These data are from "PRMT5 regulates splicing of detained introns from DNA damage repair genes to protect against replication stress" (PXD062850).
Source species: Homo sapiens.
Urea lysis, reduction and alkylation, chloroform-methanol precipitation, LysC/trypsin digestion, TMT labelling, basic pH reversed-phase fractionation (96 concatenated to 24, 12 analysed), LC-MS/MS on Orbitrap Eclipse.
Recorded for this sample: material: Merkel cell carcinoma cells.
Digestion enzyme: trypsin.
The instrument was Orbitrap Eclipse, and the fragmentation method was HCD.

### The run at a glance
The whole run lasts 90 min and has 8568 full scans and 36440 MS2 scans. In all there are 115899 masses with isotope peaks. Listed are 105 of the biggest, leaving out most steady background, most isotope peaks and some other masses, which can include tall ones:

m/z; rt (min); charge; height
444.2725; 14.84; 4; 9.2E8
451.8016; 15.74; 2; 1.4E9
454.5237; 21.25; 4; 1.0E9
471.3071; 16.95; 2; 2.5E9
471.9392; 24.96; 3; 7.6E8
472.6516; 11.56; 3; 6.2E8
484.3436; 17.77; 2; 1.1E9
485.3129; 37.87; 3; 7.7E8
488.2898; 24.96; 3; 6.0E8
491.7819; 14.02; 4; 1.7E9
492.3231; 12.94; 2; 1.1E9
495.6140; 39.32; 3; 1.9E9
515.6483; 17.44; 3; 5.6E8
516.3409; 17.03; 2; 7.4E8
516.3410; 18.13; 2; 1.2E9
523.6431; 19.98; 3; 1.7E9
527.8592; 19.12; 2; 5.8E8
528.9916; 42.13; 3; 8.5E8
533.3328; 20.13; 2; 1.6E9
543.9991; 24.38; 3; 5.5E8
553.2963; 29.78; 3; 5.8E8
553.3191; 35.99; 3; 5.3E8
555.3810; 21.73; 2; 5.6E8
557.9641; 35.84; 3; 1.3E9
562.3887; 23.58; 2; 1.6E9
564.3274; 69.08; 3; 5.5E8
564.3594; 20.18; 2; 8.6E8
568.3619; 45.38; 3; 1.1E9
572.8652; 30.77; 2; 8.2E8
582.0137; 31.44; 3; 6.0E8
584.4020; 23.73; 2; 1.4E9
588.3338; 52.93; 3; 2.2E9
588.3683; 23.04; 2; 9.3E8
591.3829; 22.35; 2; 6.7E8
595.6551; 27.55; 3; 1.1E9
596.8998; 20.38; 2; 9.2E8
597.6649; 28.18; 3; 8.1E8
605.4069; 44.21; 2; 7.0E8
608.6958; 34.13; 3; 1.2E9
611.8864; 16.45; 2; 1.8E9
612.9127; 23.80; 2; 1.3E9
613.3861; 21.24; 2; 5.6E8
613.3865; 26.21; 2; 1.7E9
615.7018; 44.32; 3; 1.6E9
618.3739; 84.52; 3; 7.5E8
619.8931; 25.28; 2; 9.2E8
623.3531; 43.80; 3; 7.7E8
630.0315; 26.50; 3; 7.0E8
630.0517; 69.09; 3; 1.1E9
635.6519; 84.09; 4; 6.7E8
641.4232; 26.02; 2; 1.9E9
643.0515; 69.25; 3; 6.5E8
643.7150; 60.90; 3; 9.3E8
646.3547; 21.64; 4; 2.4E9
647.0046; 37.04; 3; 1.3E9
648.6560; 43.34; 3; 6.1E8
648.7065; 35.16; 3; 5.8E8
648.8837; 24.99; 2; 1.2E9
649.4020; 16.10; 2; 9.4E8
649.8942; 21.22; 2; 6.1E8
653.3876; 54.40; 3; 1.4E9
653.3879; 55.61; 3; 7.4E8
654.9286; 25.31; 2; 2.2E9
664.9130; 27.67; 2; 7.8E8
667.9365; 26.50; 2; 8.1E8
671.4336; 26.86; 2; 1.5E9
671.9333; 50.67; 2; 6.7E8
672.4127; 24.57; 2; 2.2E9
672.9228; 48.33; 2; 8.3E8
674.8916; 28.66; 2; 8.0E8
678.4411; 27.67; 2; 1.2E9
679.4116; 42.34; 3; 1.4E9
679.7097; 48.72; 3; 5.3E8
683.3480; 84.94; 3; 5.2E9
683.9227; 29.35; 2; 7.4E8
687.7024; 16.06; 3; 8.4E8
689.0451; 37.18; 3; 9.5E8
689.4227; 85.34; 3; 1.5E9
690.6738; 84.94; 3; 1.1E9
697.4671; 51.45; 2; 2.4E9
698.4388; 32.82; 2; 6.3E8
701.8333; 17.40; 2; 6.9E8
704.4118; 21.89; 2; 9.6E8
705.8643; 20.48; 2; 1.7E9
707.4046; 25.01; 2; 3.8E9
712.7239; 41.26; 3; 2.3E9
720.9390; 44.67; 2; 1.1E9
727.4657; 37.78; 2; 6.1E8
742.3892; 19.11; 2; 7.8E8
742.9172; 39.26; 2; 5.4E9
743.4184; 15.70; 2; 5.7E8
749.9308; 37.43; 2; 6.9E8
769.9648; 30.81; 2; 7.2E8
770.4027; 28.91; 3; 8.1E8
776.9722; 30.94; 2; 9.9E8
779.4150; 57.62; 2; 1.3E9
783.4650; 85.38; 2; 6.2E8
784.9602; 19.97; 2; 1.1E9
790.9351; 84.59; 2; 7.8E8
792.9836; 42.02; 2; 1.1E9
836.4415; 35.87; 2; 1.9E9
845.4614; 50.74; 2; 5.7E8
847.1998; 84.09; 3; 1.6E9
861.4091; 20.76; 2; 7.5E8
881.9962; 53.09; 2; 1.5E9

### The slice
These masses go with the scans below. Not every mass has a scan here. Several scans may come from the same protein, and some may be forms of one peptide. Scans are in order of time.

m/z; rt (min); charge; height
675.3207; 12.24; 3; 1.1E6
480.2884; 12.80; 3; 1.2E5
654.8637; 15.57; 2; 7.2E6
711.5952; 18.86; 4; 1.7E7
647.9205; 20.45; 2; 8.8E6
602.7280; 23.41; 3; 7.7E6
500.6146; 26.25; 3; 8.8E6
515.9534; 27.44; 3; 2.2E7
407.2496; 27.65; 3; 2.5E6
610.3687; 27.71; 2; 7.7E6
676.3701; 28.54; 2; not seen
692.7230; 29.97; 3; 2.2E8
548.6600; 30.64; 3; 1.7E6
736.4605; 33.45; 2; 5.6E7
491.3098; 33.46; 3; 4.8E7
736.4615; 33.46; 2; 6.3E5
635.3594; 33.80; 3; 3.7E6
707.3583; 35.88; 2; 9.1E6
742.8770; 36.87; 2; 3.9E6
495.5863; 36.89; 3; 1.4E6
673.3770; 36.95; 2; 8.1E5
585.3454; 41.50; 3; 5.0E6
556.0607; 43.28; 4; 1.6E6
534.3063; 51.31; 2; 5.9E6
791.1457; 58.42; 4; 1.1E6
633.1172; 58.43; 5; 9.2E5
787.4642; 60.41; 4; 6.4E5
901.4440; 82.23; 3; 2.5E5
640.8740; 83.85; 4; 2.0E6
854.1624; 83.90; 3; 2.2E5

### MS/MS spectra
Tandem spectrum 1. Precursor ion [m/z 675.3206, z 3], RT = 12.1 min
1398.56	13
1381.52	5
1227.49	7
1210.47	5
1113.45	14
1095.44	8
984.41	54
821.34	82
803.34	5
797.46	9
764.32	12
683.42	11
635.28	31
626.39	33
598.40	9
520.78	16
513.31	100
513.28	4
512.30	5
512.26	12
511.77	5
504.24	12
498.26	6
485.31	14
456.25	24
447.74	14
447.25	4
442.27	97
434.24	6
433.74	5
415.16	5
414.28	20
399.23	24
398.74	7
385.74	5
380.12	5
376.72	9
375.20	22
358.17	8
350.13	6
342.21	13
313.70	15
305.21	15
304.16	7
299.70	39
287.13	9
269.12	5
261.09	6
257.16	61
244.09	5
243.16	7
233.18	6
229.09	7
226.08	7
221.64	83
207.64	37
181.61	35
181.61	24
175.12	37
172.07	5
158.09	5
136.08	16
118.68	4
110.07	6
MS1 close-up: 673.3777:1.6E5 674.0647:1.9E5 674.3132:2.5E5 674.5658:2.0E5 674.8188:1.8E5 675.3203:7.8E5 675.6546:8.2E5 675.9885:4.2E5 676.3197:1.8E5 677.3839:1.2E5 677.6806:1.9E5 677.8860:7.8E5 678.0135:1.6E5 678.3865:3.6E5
Candidate sequences:
1. (tmtpro)-HAIGNNEYGEMEAER, probability 0.99
Peak labels:
y1 175.12
y2 304.16
y3 375.20
y4 504.24
y5 635.28
y6 764.32
y7 821.34
y8 984.41
y9 1113.45
y10 1227.49
y12 1398.56
b1 442.27
b1++ 221.64
b2 513.31
b2++ 257.16
b3 626.39
b3++ 313.70
b4 683.42
b4++ 342.21
b5 797.46
b5++ 399.23
b6++ 456.25
b7++ 520.78
y1-NH3 158.09
y2-NH3 287.13
y3-NH3 358.17
y7-H2O 803.34
y9-H2O 1095.44
y10-NH3 1210.47
y12-NH3 1381.52
b6-H2O++ 447.25
b6-NH3++ 447.74
b7-H2O++ 511.77
b7-NH3++ 512.26
a1 414.28
a2 485.31
a3 598.40
int GN 172.07
int NE-H2O 226.08
int NN 229.09
int NE 244.09
int EM 261.09
int EYG 350.13
int GNNE 415.16
imm(H) 110.07
imm(Y) 136.08
cleaved tag 305.21

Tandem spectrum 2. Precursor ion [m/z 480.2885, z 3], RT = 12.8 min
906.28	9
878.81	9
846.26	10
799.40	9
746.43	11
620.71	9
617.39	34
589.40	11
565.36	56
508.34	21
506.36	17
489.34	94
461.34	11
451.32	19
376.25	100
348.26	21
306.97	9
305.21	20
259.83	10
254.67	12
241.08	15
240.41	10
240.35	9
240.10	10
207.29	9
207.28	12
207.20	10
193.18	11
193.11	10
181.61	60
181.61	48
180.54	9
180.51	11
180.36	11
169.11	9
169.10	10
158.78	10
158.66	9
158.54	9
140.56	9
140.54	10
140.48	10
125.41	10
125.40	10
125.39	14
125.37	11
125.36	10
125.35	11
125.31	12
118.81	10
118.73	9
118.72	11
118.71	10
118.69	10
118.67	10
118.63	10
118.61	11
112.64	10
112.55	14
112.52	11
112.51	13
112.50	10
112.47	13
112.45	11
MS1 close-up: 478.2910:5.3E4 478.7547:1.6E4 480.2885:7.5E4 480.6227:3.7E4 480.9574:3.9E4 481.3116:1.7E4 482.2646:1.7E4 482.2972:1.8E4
Candidate sequences:
1. (tmtpro)-ALQEQGGK(tmtpro), probability 0.99
Peak labels:
y1 451.32
y2 508.34
y2++ 254.67
y3 565.36
b1 376.25
b2 489.34
b3 617.39
b4 746.43
a1 348.26
a2 461.34
a3 589.40
cleaved tag 305.21

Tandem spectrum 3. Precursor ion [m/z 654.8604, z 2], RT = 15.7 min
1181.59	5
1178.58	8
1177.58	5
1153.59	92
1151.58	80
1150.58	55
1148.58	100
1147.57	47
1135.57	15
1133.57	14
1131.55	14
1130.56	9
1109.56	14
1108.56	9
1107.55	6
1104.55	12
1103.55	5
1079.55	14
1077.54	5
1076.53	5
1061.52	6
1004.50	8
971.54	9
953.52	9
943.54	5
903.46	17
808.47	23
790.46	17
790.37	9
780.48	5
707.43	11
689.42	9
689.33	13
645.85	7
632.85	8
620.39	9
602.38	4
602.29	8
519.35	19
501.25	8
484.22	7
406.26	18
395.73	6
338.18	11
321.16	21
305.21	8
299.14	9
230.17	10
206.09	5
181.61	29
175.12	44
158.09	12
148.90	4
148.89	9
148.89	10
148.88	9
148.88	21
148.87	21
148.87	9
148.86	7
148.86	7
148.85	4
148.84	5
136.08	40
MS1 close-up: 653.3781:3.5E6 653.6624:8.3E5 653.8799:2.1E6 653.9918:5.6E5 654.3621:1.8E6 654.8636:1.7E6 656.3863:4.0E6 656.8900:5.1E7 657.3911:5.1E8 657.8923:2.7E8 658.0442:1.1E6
Candidate sequences:
1. (tmtpro)-TITSTYYR, probability 0.99
Peak labels:
y1 175.12
y2 338.18
y3 501.25
y4 602.29
y5 689.33
y6 790.37
y7 903.46
b1 406.26
b2 519.35
b3 620.39
b4 707.43
b5 808.47
b6 971.54
y1-NH3 158.09
y2-NH3 321.16
y3-NH3 484.22
b3-H2O 602.38
b4-H2O 689.42
b5-H2O 790.46
b6-H2O 953.52
a5 780.48
a6 943.54
precursor-H2O++ 645.85
imm(Y) 136.08
cleaved tag 305.21

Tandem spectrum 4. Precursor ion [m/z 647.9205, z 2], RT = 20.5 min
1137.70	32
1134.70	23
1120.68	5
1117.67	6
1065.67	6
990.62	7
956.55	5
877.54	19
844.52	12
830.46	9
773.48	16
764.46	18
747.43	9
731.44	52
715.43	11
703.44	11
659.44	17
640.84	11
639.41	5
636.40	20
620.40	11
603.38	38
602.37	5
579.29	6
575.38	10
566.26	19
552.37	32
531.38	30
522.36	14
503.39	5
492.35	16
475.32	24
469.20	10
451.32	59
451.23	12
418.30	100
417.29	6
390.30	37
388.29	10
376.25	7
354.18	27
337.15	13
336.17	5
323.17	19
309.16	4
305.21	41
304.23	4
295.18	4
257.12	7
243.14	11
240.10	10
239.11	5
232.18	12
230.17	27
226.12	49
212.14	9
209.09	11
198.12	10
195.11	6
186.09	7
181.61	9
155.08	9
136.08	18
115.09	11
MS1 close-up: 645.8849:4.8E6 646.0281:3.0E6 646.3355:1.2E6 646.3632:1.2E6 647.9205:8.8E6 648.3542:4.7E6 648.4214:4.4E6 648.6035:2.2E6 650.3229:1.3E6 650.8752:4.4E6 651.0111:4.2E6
Candidate sequences:
1. (tmtpro)-ILQGGAK(tmtpro), probability 0.55
2. other, probability 0.45
Peak labels:
y1 451.32
y2 522.36
y4 636.40
y5 764.46
y6 877.54
b1 418.30
b2 531.38
b3 659.44
b5 773.48
b6 844.52
y5-NH3 747.43
a1 390.30
a2 503.39
precursor-NH3++ 639.41
int GGA 186.09
cleaved tag 305.21

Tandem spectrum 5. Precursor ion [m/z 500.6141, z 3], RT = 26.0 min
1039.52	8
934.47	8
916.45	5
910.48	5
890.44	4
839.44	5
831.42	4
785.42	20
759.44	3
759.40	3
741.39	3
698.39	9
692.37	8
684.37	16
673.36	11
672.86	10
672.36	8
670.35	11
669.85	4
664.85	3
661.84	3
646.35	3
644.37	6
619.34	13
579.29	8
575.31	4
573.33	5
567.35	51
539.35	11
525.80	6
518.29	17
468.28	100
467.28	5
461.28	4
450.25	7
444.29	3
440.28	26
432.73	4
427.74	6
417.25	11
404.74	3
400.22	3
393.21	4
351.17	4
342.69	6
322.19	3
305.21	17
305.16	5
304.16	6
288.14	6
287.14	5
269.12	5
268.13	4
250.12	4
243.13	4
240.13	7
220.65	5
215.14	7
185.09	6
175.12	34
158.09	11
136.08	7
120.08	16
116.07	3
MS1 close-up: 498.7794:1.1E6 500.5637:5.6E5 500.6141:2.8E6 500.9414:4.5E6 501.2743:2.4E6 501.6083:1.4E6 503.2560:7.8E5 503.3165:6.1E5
Candidate sequences:
1. (tmtpro)-REAFLEQFR, probability 0.99
Peak labels:
y1 175.12
y2 322.19
y3 450.25
y4 579.29
y5 692.37
y6 839.44
y7 910.48
y7+++ 304.16
y8 1039.52
b4++ 404.74
b5++ 461.28
b6++ 525.80
y1-NH3 158.09
y2-NH3 305.16
b2-NH3 573.33
b3-NH3 644.37
imm(F) 120.08
cleaved tag 305.21

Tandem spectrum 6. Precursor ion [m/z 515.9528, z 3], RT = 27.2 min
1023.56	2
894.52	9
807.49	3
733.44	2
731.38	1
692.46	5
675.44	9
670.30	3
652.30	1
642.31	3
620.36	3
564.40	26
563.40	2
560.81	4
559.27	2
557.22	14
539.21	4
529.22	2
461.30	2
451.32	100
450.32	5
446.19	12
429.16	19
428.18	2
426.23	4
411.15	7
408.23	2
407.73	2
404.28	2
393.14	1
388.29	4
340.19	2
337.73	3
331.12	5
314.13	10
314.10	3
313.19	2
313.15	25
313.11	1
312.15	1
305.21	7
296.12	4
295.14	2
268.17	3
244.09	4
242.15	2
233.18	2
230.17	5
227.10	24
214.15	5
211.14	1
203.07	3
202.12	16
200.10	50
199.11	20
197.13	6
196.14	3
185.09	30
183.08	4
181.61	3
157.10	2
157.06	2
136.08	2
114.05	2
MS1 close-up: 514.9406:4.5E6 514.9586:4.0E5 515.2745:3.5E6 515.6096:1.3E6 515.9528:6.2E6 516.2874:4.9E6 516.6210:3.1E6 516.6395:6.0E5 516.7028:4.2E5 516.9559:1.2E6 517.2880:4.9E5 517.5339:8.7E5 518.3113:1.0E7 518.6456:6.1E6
Candidate sequences:
1. (ac)-AAQIPESDQIK(tmtpro), probability 0.99
Peak labels:
y1 451.32
y2 564.40
y3 692.46
y4 807.49
y5 894.52
y6 1023.56
y7++ 560.81
b1 114.05
b2 185.09
b3 313.15
b4 426.23
y3-NH3 675.44
b3-H2O 295.14
b3-NH3 296.12
b4-H2O 408.23
a2 157.10
int PE-CO 199.11
int AQ 200.10
int SD 203.07
int IP 211.14
int QI-CO 214.15
int PE 227.10
int QI 242.15
int DQ 244.09
int SDQ-H2O 313.11
int AQI 313.19
int PES 314.13
int SDQ 331.12
int IPE 340.19
int PESD 429.16
int PESDQ 557.22
int PESDQI 670.30
cleaved tag 305.21

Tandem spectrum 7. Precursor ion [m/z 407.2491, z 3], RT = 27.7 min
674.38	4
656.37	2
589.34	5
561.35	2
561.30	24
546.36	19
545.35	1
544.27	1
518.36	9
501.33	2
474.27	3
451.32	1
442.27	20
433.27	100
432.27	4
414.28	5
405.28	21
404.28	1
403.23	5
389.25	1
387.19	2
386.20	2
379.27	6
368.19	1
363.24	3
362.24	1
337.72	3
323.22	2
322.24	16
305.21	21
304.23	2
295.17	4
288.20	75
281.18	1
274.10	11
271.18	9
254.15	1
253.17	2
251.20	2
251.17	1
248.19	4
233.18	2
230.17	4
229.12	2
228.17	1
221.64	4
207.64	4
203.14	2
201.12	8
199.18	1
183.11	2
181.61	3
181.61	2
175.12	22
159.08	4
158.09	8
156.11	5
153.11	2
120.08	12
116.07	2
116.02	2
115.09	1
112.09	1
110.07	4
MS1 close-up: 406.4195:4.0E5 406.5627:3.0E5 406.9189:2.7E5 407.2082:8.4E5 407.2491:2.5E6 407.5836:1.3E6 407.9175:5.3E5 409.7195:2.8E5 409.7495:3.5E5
Candidate sequences:
1. (tmtpro)-QILSADLR, probability 0.99
Peak labels:
y1 175.12
y2 288.20
y3 403.23
y4 474.27
y5 561.30
y6 674.38
b1 433.27
b2 546.36
y1-NH3 158.09
y2-NH3 271.18
y3-NH3 386.20
y5-NH3 544.27
y6-H2O 656.37
a1 405.28
a2 518.36
int SA 159.08
int LS-H2O 183.11
int LS 201.12
int DL 229.12
int SAD 274.10
int LSAD 387.19
imm(R-NH3) 112.09
cleaved tag 305.21

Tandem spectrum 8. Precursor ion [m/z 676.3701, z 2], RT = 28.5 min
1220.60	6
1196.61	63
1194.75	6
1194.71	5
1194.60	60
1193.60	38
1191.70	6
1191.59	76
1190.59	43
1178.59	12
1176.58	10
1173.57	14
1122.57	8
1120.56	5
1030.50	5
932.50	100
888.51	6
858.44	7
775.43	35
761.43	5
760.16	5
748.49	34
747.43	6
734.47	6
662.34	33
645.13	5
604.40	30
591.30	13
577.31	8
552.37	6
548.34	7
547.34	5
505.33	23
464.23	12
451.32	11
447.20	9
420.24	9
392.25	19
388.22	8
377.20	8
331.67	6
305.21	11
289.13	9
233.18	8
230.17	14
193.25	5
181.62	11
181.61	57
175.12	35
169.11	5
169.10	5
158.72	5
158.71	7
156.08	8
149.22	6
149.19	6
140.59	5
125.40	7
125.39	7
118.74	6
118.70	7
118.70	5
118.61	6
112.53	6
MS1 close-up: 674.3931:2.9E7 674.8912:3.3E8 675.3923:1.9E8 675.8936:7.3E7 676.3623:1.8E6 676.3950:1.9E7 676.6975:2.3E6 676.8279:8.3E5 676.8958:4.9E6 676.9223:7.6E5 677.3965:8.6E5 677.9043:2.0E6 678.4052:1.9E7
Candidate sequences:
1. (tmtpro)-DGNALISAMR, probability 0.99
Peak labels:
y1 175.12
y3 377.20
y4 464.23
y5 577.31
y7 761.43
y9 932.50
b1 420.24
b3 591.30
b4 662.34
b5 775.43
b6 888.51
y2-NH3 289.13
y4-NH3 447.20
y8-NH3 858.44
a1 392.25
a5 747.43
cleaved tag 305.21

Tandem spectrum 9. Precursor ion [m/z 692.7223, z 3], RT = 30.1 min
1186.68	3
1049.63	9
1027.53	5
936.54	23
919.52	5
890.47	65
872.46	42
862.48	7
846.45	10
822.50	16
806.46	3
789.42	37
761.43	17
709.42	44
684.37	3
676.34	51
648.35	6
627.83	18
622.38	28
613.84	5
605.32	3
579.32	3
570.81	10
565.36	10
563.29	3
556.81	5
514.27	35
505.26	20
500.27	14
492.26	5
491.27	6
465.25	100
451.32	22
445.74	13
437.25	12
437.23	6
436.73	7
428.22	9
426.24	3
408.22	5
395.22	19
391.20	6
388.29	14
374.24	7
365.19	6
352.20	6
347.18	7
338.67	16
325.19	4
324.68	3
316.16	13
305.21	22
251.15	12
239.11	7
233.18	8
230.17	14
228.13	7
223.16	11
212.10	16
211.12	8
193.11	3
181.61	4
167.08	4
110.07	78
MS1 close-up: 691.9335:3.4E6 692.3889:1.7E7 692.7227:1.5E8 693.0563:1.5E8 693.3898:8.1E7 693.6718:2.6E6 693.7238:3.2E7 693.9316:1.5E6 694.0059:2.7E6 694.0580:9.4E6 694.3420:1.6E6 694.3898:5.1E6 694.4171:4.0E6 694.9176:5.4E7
Candidate sequences:
1. (tmtpro)-C(cam)PNLTHLNLSGNK(tmtpro), probability 0.99
Peak labels:
y1 451.32
y2 565.36
y3 622.38
y4 709.42
y5 822.50
y6 936.54
y7 1049.63
y8 1186.68
y12++ 806.46
b1 465.25
b3 676.34
b4 789.42
b5 890.47
b6 1027.53
b6++ 514.27
b7++ 570.81
b8++ 627.83
b9++ 684.37
y6-NH3 919.52
b5-H2O 872.46
b6-H2O++ 505.26
a1 437.25
a3 648.35
a4 761.43
a5 862.48
int TH-CO 211.12
int PN 212.10
int HL-CO 223.16
int NL 228.13
int TH 239.11
int HL 251.15
int PNL 325.19
int LTH 352.20
int HLN 365.19
int PNLT 426.24
int PNLTH 563.29
imm(H) 110.07
cleaved tag 305.21

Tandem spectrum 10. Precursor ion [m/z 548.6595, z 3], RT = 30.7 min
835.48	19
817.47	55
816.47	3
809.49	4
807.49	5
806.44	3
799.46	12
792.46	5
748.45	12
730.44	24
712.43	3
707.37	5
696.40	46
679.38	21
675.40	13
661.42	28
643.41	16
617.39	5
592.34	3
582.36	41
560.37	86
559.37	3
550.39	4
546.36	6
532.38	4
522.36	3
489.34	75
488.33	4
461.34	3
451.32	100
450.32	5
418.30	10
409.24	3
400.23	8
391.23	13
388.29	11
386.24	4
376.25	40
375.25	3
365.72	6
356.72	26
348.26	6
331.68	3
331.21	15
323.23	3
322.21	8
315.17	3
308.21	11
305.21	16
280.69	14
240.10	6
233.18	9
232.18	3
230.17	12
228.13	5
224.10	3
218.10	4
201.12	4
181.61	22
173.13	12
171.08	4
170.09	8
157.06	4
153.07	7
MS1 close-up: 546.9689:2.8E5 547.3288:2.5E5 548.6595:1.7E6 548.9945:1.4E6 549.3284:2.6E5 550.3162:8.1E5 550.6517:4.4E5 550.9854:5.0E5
Candidate sequences:
1. (tmtpro)-ALATSSINMK(tmtpro), probability 0.99
Peak labels:
y1 451.32
y2 582.36
y3 696.40
y4 809.49
b1 376.25
b2 489.34
b3 560.37
b4 661.42
b5 748.45
b6 835.48
y3-NH3 679.38
y4-NH3 792.46
b4-H2O 643.41
b5-H2O 730.44
b6-H2O 817.47
a1 348.26
a2 461.34
a3 532.38
a6 807.49
int SI-CO 173.13
int SI 201.12
int IN 228.13
int SIN 315.17
cleaved tag 305.21

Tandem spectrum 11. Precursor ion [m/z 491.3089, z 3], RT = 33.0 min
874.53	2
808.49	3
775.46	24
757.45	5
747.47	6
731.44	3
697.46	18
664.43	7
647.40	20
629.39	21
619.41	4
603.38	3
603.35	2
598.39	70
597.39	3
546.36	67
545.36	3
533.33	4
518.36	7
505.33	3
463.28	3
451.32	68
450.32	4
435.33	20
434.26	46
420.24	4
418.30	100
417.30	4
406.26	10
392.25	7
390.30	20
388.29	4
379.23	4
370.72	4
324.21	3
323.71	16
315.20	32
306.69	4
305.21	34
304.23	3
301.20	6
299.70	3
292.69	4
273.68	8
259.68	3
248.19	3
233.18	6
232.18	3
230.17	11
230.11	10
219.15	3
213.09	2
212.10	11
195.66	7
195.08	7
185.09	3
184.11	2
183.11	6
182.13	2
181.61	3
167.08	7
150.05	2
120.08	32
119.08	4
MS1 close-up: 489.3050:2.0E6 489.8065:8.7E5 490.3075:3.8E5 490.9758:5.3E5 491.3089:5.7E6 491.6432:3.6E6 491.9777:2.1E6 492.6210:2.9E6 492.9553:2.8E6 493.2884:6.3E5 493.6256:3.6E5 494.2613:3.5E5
Candidate sequences:
1. (tmtpro)-LQTQVFK(tmtpro), probability 0.99
Peak labels:
y1 451.32
y2 598.39
y2++ 299.70
y3 697.46
b1 418.30
b2 546.36
b3 647.40
b4 775.46
b5 874.53
y4-NH3 808.49
b3-H2O 629.39
b4-H2O 757.45
a1 390.30
a2 518.36
a3 619.41
a4 747.47
int QT-H2O 212.10
int QT 230.11
imm(F) 120.08
cleaved tag 305.21

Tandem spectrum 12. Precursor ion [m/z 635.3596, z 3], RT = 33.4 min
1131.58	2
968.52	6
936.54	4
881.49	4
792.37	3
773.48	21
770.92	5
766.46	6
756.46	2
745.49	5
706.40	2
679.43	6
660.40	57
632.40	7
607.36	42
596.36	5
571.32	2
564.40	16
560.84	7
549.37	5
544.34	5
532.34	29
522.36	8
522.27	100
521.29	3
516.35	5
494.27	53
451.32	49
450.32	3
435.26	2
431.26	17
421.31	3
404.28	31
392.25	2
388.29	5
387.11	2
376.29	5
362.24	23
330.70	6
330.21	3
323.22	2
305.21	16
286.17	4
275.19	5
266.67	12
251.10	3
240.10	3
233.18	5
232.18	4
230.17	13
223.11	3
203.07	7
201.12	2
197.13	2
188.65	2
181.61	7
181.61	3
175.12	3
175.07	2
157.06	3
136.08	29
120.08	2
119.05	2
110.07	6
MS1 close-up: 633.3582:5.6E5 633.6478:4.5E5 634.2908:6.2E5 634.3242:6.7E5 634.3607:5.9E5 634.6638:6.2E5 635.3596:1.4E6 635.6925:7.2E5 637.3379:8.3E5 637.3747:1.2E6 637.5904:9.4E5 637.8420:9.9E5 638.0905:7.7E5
Candidate sequences:
1. (tmtpro)-VQQIYSDSDLK(tmtpro), probability 0.99
Peak labels:
y1 451.32
y2 564.40
y3 679.43
y4 766.46
y5 881.49
y6 968.52
y7 1131.58
b1 404.28
b2 532.34
b3 660.40
b4 773.48
b5 936.54
b4-NH3 756.46
a1 376.29
a3 632.40
a4 745.49
imm(Y) 136.08
cleaved tag 305.21

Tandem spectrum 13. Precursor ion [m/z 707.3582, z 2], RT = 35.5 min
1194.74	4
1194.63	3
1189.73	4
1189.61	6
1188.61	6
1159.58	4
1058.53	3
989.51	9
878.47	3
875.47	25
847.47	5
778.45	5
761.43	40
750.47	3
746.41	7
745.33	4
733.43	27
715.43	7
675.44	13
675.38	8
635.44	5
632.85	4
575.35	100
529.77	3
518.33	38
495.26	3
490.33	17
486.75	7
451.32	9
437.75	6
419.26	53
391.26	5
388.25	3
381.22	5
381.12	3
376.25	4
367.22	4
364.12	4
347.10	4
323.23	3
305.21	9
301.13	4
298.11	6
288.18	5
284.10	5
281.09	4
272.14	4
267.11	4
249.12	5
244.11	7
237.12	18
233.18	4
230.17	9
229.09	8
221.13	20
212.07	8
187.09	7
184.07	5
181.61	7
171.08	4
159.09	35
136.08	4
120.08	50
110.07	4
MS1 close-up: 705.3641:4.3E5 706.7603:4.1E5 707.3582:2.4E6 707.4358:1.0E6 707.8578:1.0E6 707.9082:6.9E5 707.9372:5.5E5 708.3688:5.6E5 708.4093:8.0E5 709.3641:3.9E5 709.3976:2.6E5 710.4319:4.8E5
Candidate sequences:
1. (tmtpro)-NVGWNNSTFA, probability 0.99
Peak labels:
y2 237.12
b1 419.26
b2 518.33
b3 575.35
b4 761.43
b5 875.47
b6 989.51
b7-H2O 1058.53
b8-H2O 1159.58
a1 391.26
a2 490.33
a4 733.43
a5 847.47
int TF-CO 221.13
int NN 229.09
int GW 244.11
int TF 249.12
int WN 301.13
imm(F) 120.08
imm(W) 159.09
cleaved tag 305.21

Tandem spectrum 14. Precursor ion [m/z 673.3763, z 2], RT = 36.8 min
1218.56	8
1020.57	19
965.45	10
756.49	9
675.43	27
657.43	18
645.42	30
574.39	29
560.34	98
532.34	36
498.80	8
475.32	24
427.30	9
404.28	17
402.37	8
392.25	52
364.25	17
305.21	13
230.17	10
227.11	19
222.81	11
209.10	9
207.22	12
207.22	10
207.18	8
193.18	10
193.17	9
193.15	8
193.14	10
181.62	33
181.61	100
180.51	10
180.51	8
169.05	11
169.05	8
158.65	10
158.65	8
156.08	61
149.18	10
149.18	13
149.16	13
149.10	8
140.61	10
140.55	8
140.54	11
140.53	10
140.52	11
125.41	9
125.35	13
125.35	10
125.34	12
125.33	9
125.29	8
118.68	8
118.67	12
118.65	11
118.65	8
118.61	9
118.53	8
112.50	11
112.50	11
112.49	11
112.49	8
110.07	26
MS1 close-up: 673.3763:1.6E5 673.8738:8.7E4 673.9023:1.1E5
Candidate sequences:
1. (tmtpro)-VAVTVMDVAH, probability 0.99
Peak labels:
y1 156.08
y2 227.11
b1 404.28
b2 475.32
b3 574.39
b4 675.43
b7 1020.57
y2-H2O 209.10
b4-H2O 657.43
b5-H2O 756.49
imm(H) 110.07
cleaved tag 305.21

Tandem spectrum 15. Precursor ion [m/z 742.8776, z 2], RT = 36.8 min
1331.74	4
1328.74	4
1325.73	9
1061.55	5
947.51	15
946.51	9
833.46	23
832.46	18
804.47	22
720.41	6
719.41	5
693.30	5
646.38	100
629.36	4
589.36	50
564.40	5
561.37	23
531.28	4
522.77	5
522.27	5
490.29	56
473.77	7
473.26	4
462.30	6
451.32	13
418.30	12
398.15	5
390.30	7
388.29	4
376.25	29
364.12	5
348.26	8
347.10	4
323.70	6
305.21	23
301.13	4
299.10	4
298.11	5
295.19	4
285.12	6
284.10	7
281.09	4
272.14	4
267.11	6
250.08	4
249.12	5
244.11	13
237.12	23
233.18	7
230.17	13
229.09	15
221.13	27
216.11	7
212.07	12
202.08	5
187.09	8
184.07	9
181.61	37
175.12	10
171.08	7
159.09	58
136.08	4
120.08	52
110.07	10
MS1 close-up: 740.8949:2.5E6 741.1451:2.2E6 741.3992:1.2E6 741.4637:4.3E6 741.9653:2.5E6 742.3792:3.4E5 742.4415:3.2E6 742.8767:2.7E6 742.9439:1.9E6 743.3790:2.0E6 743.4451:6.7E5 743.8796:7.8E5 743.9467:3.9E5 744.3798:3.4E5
Relative to scan 13, this peptide measures about 71.04 Da heavier. Recurring here: that scan's y2. Shifted by that mass: that scan's b1 to 490.29 (b2 here), b2 to 589.36 (b3 here), b3 to 646.38 (b4 here), b4 to 832.46 (b5 here), b5 to 946.51 (b6 here).
Candidate sequences:
1. (tmtpro)-ANVGWNNSTFA, probability 0.99
Peak labels:
y2 237.12
b1 376.25
b2 490.29
b3 589.36
b4 646.38
b5 832.46
b6 946.51
b2-NH3 473.26
b4-NH3 629.36
a1 348.26
a2 462.30
a3 561.37
a5 804.47
int NS-H2O 184.07
int NS 202.08
int GW-CO 216.11
int TF-CO 221.13
int NN 229.09
int GW 244.11
int TF 249.12
int WN 301.13
imm(F) 120.08
imm(W) 159.09
cleaved tag 305.21

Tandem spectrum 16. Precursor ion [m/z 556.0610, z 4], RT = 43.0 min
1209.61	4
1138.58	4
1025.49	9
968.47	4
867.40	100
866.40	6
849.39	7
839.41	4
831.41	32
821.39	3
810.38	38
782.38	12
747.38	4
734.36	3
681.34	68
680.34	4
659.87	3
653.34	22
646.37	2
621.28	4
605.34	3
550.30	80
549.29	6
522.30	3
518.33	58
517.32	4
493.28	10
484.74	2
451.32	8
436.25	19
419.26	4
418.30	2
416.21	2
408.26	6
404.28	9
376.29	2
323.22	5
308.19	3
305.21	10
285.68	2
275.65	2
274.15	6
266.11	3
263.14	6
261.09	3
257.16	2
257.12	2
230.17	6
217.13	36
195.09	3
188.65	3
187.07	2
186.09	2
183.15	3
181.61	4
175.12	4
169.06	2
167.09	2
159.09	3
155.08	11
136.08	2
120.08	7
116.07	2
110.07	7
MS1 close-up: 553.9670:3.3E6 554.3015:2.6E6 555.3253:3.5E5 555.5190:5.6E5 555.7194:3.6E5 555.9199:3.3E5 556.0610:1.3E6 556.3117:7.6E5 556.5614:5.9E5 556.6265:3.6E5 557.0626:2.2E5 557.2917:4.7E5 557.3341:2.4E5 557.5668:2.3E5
Candidate sequences:
1. (tmtpro)-VNPLGGAVALGHPLGC(cam)TGAR, probability 0.99
Peak labels:
y1 175.12
y6 621.28
y7 734.36
y8 831.41
y8++ 416.21
y9 968.47
y9++ 484.74
y10 1025.49
y11 1138.58
y12 1209.61
y16++ 747.38
b1 404.28
b2 518.33
a1 376.29
int GGA 186.09
imm(H) 110.07
cleaved tag 305.21

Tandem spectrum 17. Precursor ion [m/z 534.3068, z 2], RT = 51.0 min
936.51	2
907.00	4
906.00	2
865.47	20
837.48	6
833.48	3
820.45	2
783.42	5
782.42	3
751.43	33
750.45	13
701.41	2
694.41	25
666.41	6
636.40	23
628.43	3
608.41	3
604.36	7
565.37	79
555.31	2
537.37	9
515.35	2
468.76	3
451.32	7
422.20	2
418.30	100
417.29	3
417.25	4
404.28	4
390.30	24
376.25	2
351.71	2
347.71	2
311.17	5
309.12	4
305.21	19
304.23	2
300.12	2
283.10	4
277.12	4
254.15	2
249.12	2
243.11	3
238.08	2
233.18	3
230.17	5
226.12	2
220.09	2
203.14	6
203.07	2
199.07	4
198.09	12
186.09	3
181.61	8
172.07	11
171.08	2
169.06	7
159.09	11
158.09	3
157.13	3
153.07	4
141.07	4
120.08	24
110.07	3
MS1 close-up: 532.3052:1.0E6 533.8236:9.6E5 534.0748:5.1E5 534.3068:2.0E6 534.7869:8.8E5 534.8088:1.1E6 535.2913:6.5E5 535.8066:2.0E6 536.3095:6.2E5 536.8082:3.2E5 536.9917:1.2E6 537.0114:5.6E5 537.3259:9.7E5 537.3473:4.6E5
Candidate sequences:
1. (tmtpro)-LFEGNAL, probability 0.95
Peak labels:
y2 203.14
b1 418.30
b2 565.37
b3 694.41
b4 751.43
b5 865.47
b6 936.51
a1 390.30
a2 537.37
a3 666.41
a5 837.48
int NA-CO 158.09
int GN 172.07
int NA 186.09
int GNA 243.11
int FE-CO 249.12
int FE 277.12
imm(F) 120.08
cleaved tag 305.21

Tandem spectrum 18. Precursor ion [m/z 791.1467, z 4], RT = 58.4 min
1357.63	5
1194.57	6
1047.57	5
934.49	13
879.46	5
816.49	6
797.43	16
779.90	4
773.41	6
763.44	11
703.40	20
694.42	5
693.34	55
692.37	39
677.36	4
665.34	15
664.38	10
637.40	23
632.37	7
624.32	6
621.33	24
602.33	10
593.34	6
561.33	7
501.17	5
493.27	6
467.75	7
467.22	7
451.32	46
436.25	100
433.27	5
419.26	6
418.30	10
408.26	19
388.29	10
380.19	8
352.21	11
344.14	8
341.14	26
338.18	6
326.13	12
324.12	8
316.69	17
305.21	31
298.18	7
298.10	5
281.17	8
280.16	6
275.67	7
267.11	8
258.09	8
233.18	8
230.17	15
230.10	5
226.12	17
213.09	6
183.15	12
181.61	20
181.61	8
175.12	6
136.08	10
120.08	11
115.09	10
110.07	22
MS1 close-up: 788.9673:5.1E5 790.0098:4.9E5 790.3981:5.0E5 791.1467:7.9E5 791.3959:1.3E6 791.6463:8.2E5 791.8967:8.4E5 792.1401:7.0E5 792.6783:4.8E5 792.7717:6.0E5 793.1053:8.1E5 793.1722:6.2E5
Candidate sequences:
1. (tmtpro)-MPC(cam)PQDC(cam)PISLHELMIHC(cam)WK(tmtpro) picked at isotope +1, probability 0.90
Peak labels:
y1 451.32
y2 637.40
y3 797.43
y4 934.49
y4++ 467.75
y5 1047.57
y11++ 879.46
b1 436.25
b3 693.34
a1 408.26
a3 665.34
int PIS-H2O 280.16
int PIS 298.18
int SLH 338.18
int PQD 341.14
int LHE 380.19
int SLHE 467.22
int LHEL 493.27
int C(cam)PQD 501.17
int PISLHE 677.36
imm(H) 110.07
cleaved tag 305.21

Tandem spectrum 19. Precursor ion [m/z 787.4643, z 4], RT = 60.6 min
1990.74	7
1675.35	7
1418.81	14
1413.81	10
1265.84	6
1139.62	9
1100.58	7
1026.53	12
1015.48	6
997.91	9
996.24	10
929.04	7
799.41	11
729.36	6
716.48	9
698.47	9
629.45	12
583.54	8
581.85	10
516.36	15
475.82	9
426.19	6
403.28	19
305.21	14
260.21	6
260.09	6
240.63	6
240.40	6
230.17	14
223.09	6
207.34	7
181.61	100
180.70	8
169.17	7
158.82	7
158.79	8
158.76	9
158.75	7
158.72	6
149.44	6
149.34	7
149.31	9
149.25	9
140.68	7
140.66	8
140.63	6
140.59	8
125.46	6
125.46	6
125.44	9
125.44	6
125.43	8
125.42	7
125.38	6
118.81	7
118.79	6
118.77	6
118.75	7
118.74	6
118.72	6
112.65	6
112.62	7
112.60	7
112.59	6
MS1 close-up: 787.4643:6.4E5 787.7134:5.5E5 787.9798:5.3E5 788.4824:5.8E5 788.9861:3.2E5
Candidate sequences:
1. (tmtpro)-NVK(tmtpro)PDQWVK(tmtpro)LNLGTVGFYR, probability 0.90
Peak labels:
y7 799.41
y9 1026.53
y10 1139.62
y13++ 929.04
b3++ 475.82
b5++ 581.85
cleaved tag 305.21

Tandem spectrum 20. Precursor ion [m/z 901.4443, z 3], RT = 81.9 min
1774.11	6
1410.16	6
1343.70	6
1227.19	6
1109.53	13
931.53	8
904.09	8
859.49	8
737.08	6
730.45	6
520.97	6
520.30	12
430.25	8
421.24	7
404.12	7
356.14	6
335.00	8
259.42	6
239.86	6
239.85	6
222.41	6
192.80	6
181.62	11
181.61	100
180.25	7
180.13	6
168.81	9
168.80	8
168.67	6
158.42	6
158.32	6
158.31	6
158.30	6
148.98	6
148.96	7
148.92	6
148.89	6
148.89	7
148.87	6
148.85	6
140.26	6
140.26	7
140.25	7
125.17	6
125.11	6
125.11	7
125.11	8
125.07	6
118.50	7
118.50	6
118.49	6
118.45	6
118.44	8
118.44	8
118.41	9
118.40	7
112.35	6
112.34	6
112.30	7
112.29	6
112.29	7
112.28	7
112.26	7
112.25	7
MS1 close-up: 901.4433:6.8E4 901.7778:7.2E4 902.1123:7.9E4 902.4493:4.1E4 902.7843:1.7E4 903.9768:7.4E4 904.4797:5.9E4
Candidate sequences:
1. (tmtpro)-NTPIEALC(cam)ENFPEEMATYLR, probability 0.60
2. other, probability 0.40
Peak labels:
y9 1109.53
b2 520.30
b4 730.45
b5 859.49

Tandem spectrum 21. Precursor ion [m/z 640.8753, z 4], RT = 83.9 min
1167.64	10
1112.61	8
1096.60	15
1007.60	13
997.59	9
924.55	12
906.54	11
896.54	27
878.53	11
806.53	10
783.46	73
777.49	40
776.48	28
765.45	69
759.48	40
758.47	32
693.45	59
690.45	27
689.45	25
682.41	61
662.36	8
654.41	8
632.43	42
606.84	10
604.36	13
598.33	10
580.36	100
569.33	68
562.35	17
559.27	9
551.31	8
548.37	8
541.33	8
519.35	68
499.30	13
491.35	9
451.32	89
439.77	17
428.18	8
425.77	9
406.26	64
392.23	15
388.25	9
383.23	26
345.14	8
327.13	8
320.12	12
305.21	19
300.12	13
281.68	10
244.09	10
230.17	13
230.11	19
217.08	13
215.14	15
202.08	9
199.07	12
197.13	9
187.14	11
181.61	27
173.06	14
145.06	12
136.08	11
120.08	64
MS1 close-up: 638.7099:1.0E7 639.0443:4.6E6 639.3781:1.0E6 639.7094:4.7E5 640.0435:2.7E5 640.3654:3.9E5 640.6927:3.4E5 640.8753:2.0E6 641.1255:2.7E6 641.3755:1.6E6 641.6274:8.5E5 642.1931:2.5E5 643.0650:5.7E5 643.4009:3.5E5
Candidate sequences:
1. (tmtpro)-TYLTITDTQLVNSLLEK(tmtpro), probability 0.99
Peak labels:
y1 451.32
y2 580.36
y3 693.45
y4 806.53
y6 1007.60
b1 406.26
b2 569.33
b3 682.41
b4 783.46
b5 896.54
b6 997.59
b7 1112.61
y2-H2O 562.35
y2-H2O++ 281.68
b2-H2O 551.31
b4-H2O 765.45
b5-H2O 878.53
a2 541.33
a3 654.41
int LT-CO 187.14
int LT-H2O 197.13
int TD-H2O 199.07
int NS 202.08
int LT 215.14
int TD 217.08
int TQ 230.11
int DTQ-H2O 327.13
int DTQ 345.14
imm(Y) 136.08
cleaved tag 305.21

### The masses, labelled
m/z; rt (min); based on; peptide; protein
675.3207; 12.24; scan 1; (tmtpro)-HAIGNNEYGEMEAER; PDP2
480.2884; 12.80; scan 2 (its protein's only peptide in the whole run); (tmtpro)-ALQEQGGK(tmtpro); HOOK2 (rests on one peptide)
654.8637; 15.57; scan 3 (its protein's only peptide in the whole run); (tmtpro)-TITSTYYR; RAB35 (rests on one peptide)
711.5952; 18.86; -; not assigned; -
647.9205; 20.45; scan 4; (tmtpro)-ILQGGAK(tmtpro) (uncertain); -
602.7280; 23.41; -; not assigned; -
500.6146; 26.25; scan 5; (tmtpro)-REAFLEQFR; TUBG1
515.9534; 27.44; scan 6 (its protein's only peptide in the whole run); (ac)-AAQIPESDQIK(tmtpro); TIMM9 (rests on one peptide)
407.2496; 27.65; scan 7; (tmtpro)-QILSADLR; NPEPPS
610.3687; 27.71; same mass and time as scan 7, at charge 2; (tmtpro)-QILSADLR; NPEPPS
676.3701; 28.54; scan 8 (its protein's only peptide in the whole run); (tmtpro)-DGNALISAMR; OPHN1 (rests on one peptide)
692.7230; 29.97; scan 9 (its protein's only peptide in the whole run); (tmtpro)-C(cam)PNLTHLNLSGNK(tmtpro); ANP32A (rests on one peptide)
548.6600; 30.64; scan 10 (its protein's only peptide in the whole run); (tmtpro)-ALATSSINMK(tmtpro); EHBP1 (rests on one peptide)
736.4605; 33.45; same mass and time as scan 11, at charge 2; (tmtpro)-LQTQVFK(tmtpro); RPS9
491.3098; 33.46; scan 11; (tmtpro)-LQTQVFK(tmtpro); RPS9
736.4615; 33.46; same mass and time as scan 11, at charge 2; (tmtpro)-LQTQVFK(tmtpro); RPS9
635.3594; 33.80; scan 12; (tmtpro)-VQQIYSDSDLK(tmtpro); MIB1
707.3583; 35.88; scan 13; (tmtpro)-NVGWNNSTFA; MIF
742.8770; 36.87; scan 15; (tmtpro)-ANVGWNNSTFA; MIF
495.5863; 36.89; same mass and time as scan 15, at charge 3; (tmtpro)-ANVGWNNSTFA; MIF
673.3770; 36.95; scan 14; (tmtpro)-VAVTVMDVAH; RRP12
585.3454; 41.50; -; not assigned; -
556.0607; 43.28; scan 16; (tmtpro)-VNPLGGAVALGHPLGC(cam)TGAR; ACAA1
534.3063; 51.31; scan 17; (tmtpro)-LFEGNAL; RPS9
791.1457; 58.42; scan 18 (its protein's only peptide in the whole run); (tmtpro)-MPC(cam)PQDC(cam)PISLHELMIHC(cam)WK(tmtpro) picked at isotope +1; FYN (rests on one peptide)
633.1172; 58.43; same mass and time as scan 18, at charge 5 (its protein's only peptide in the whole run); (tmtpro)-MPC(cam)PQDC(cam)PISLHELMIHC(cam)WK(tmtpro) picked at isotope +1; FYN (rests on one peptide)
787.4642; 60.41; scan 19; (tmtpro)-NVK(tmtpro)PDQWVK(tmtpro)LNLGTVGFYR; NPEPPS
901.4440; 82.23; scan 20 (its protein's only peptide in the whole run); (tmtpro)-NTPIEALC(cam)ENFPEEMATYLR (uncertain); CSNK1G1, if the peptide is right (rests on one peptide)
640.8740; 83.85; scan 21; (tmtpro)-TYLTITDTQLVNSLLEK(tmtpro); RRP12
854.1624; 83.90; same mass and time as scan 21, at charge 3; (tmtpro)-TYLTITDTQLVNSLLEK(tmtpro); RRP12

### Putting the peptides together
- Scans 7 and 19: 2 peptides of Puromycin-sensitive aminopeptidase (NPEPPS, P55786). These scans cover residues 572-590 and 737-744 of its 919 residues.
- Scans 11 and 17: 2 peptides of Small ribosomal subunit protein uS4 (RPS9, P46781). These scans cover residues 71-77 and 110-116 of its 194 residues.
- Scans 13 and 15: 2 peptides of Macrophage migration inhibitory factor (MIF, P14174). These scans cover residues 105-115 of its 115 residues.
- Scans 14 and 21: 2 peptides of RRP12-like protein (RRP12, Q5JTH9). These scans cover residues 719-735 and 968-977 of its 1297 residues.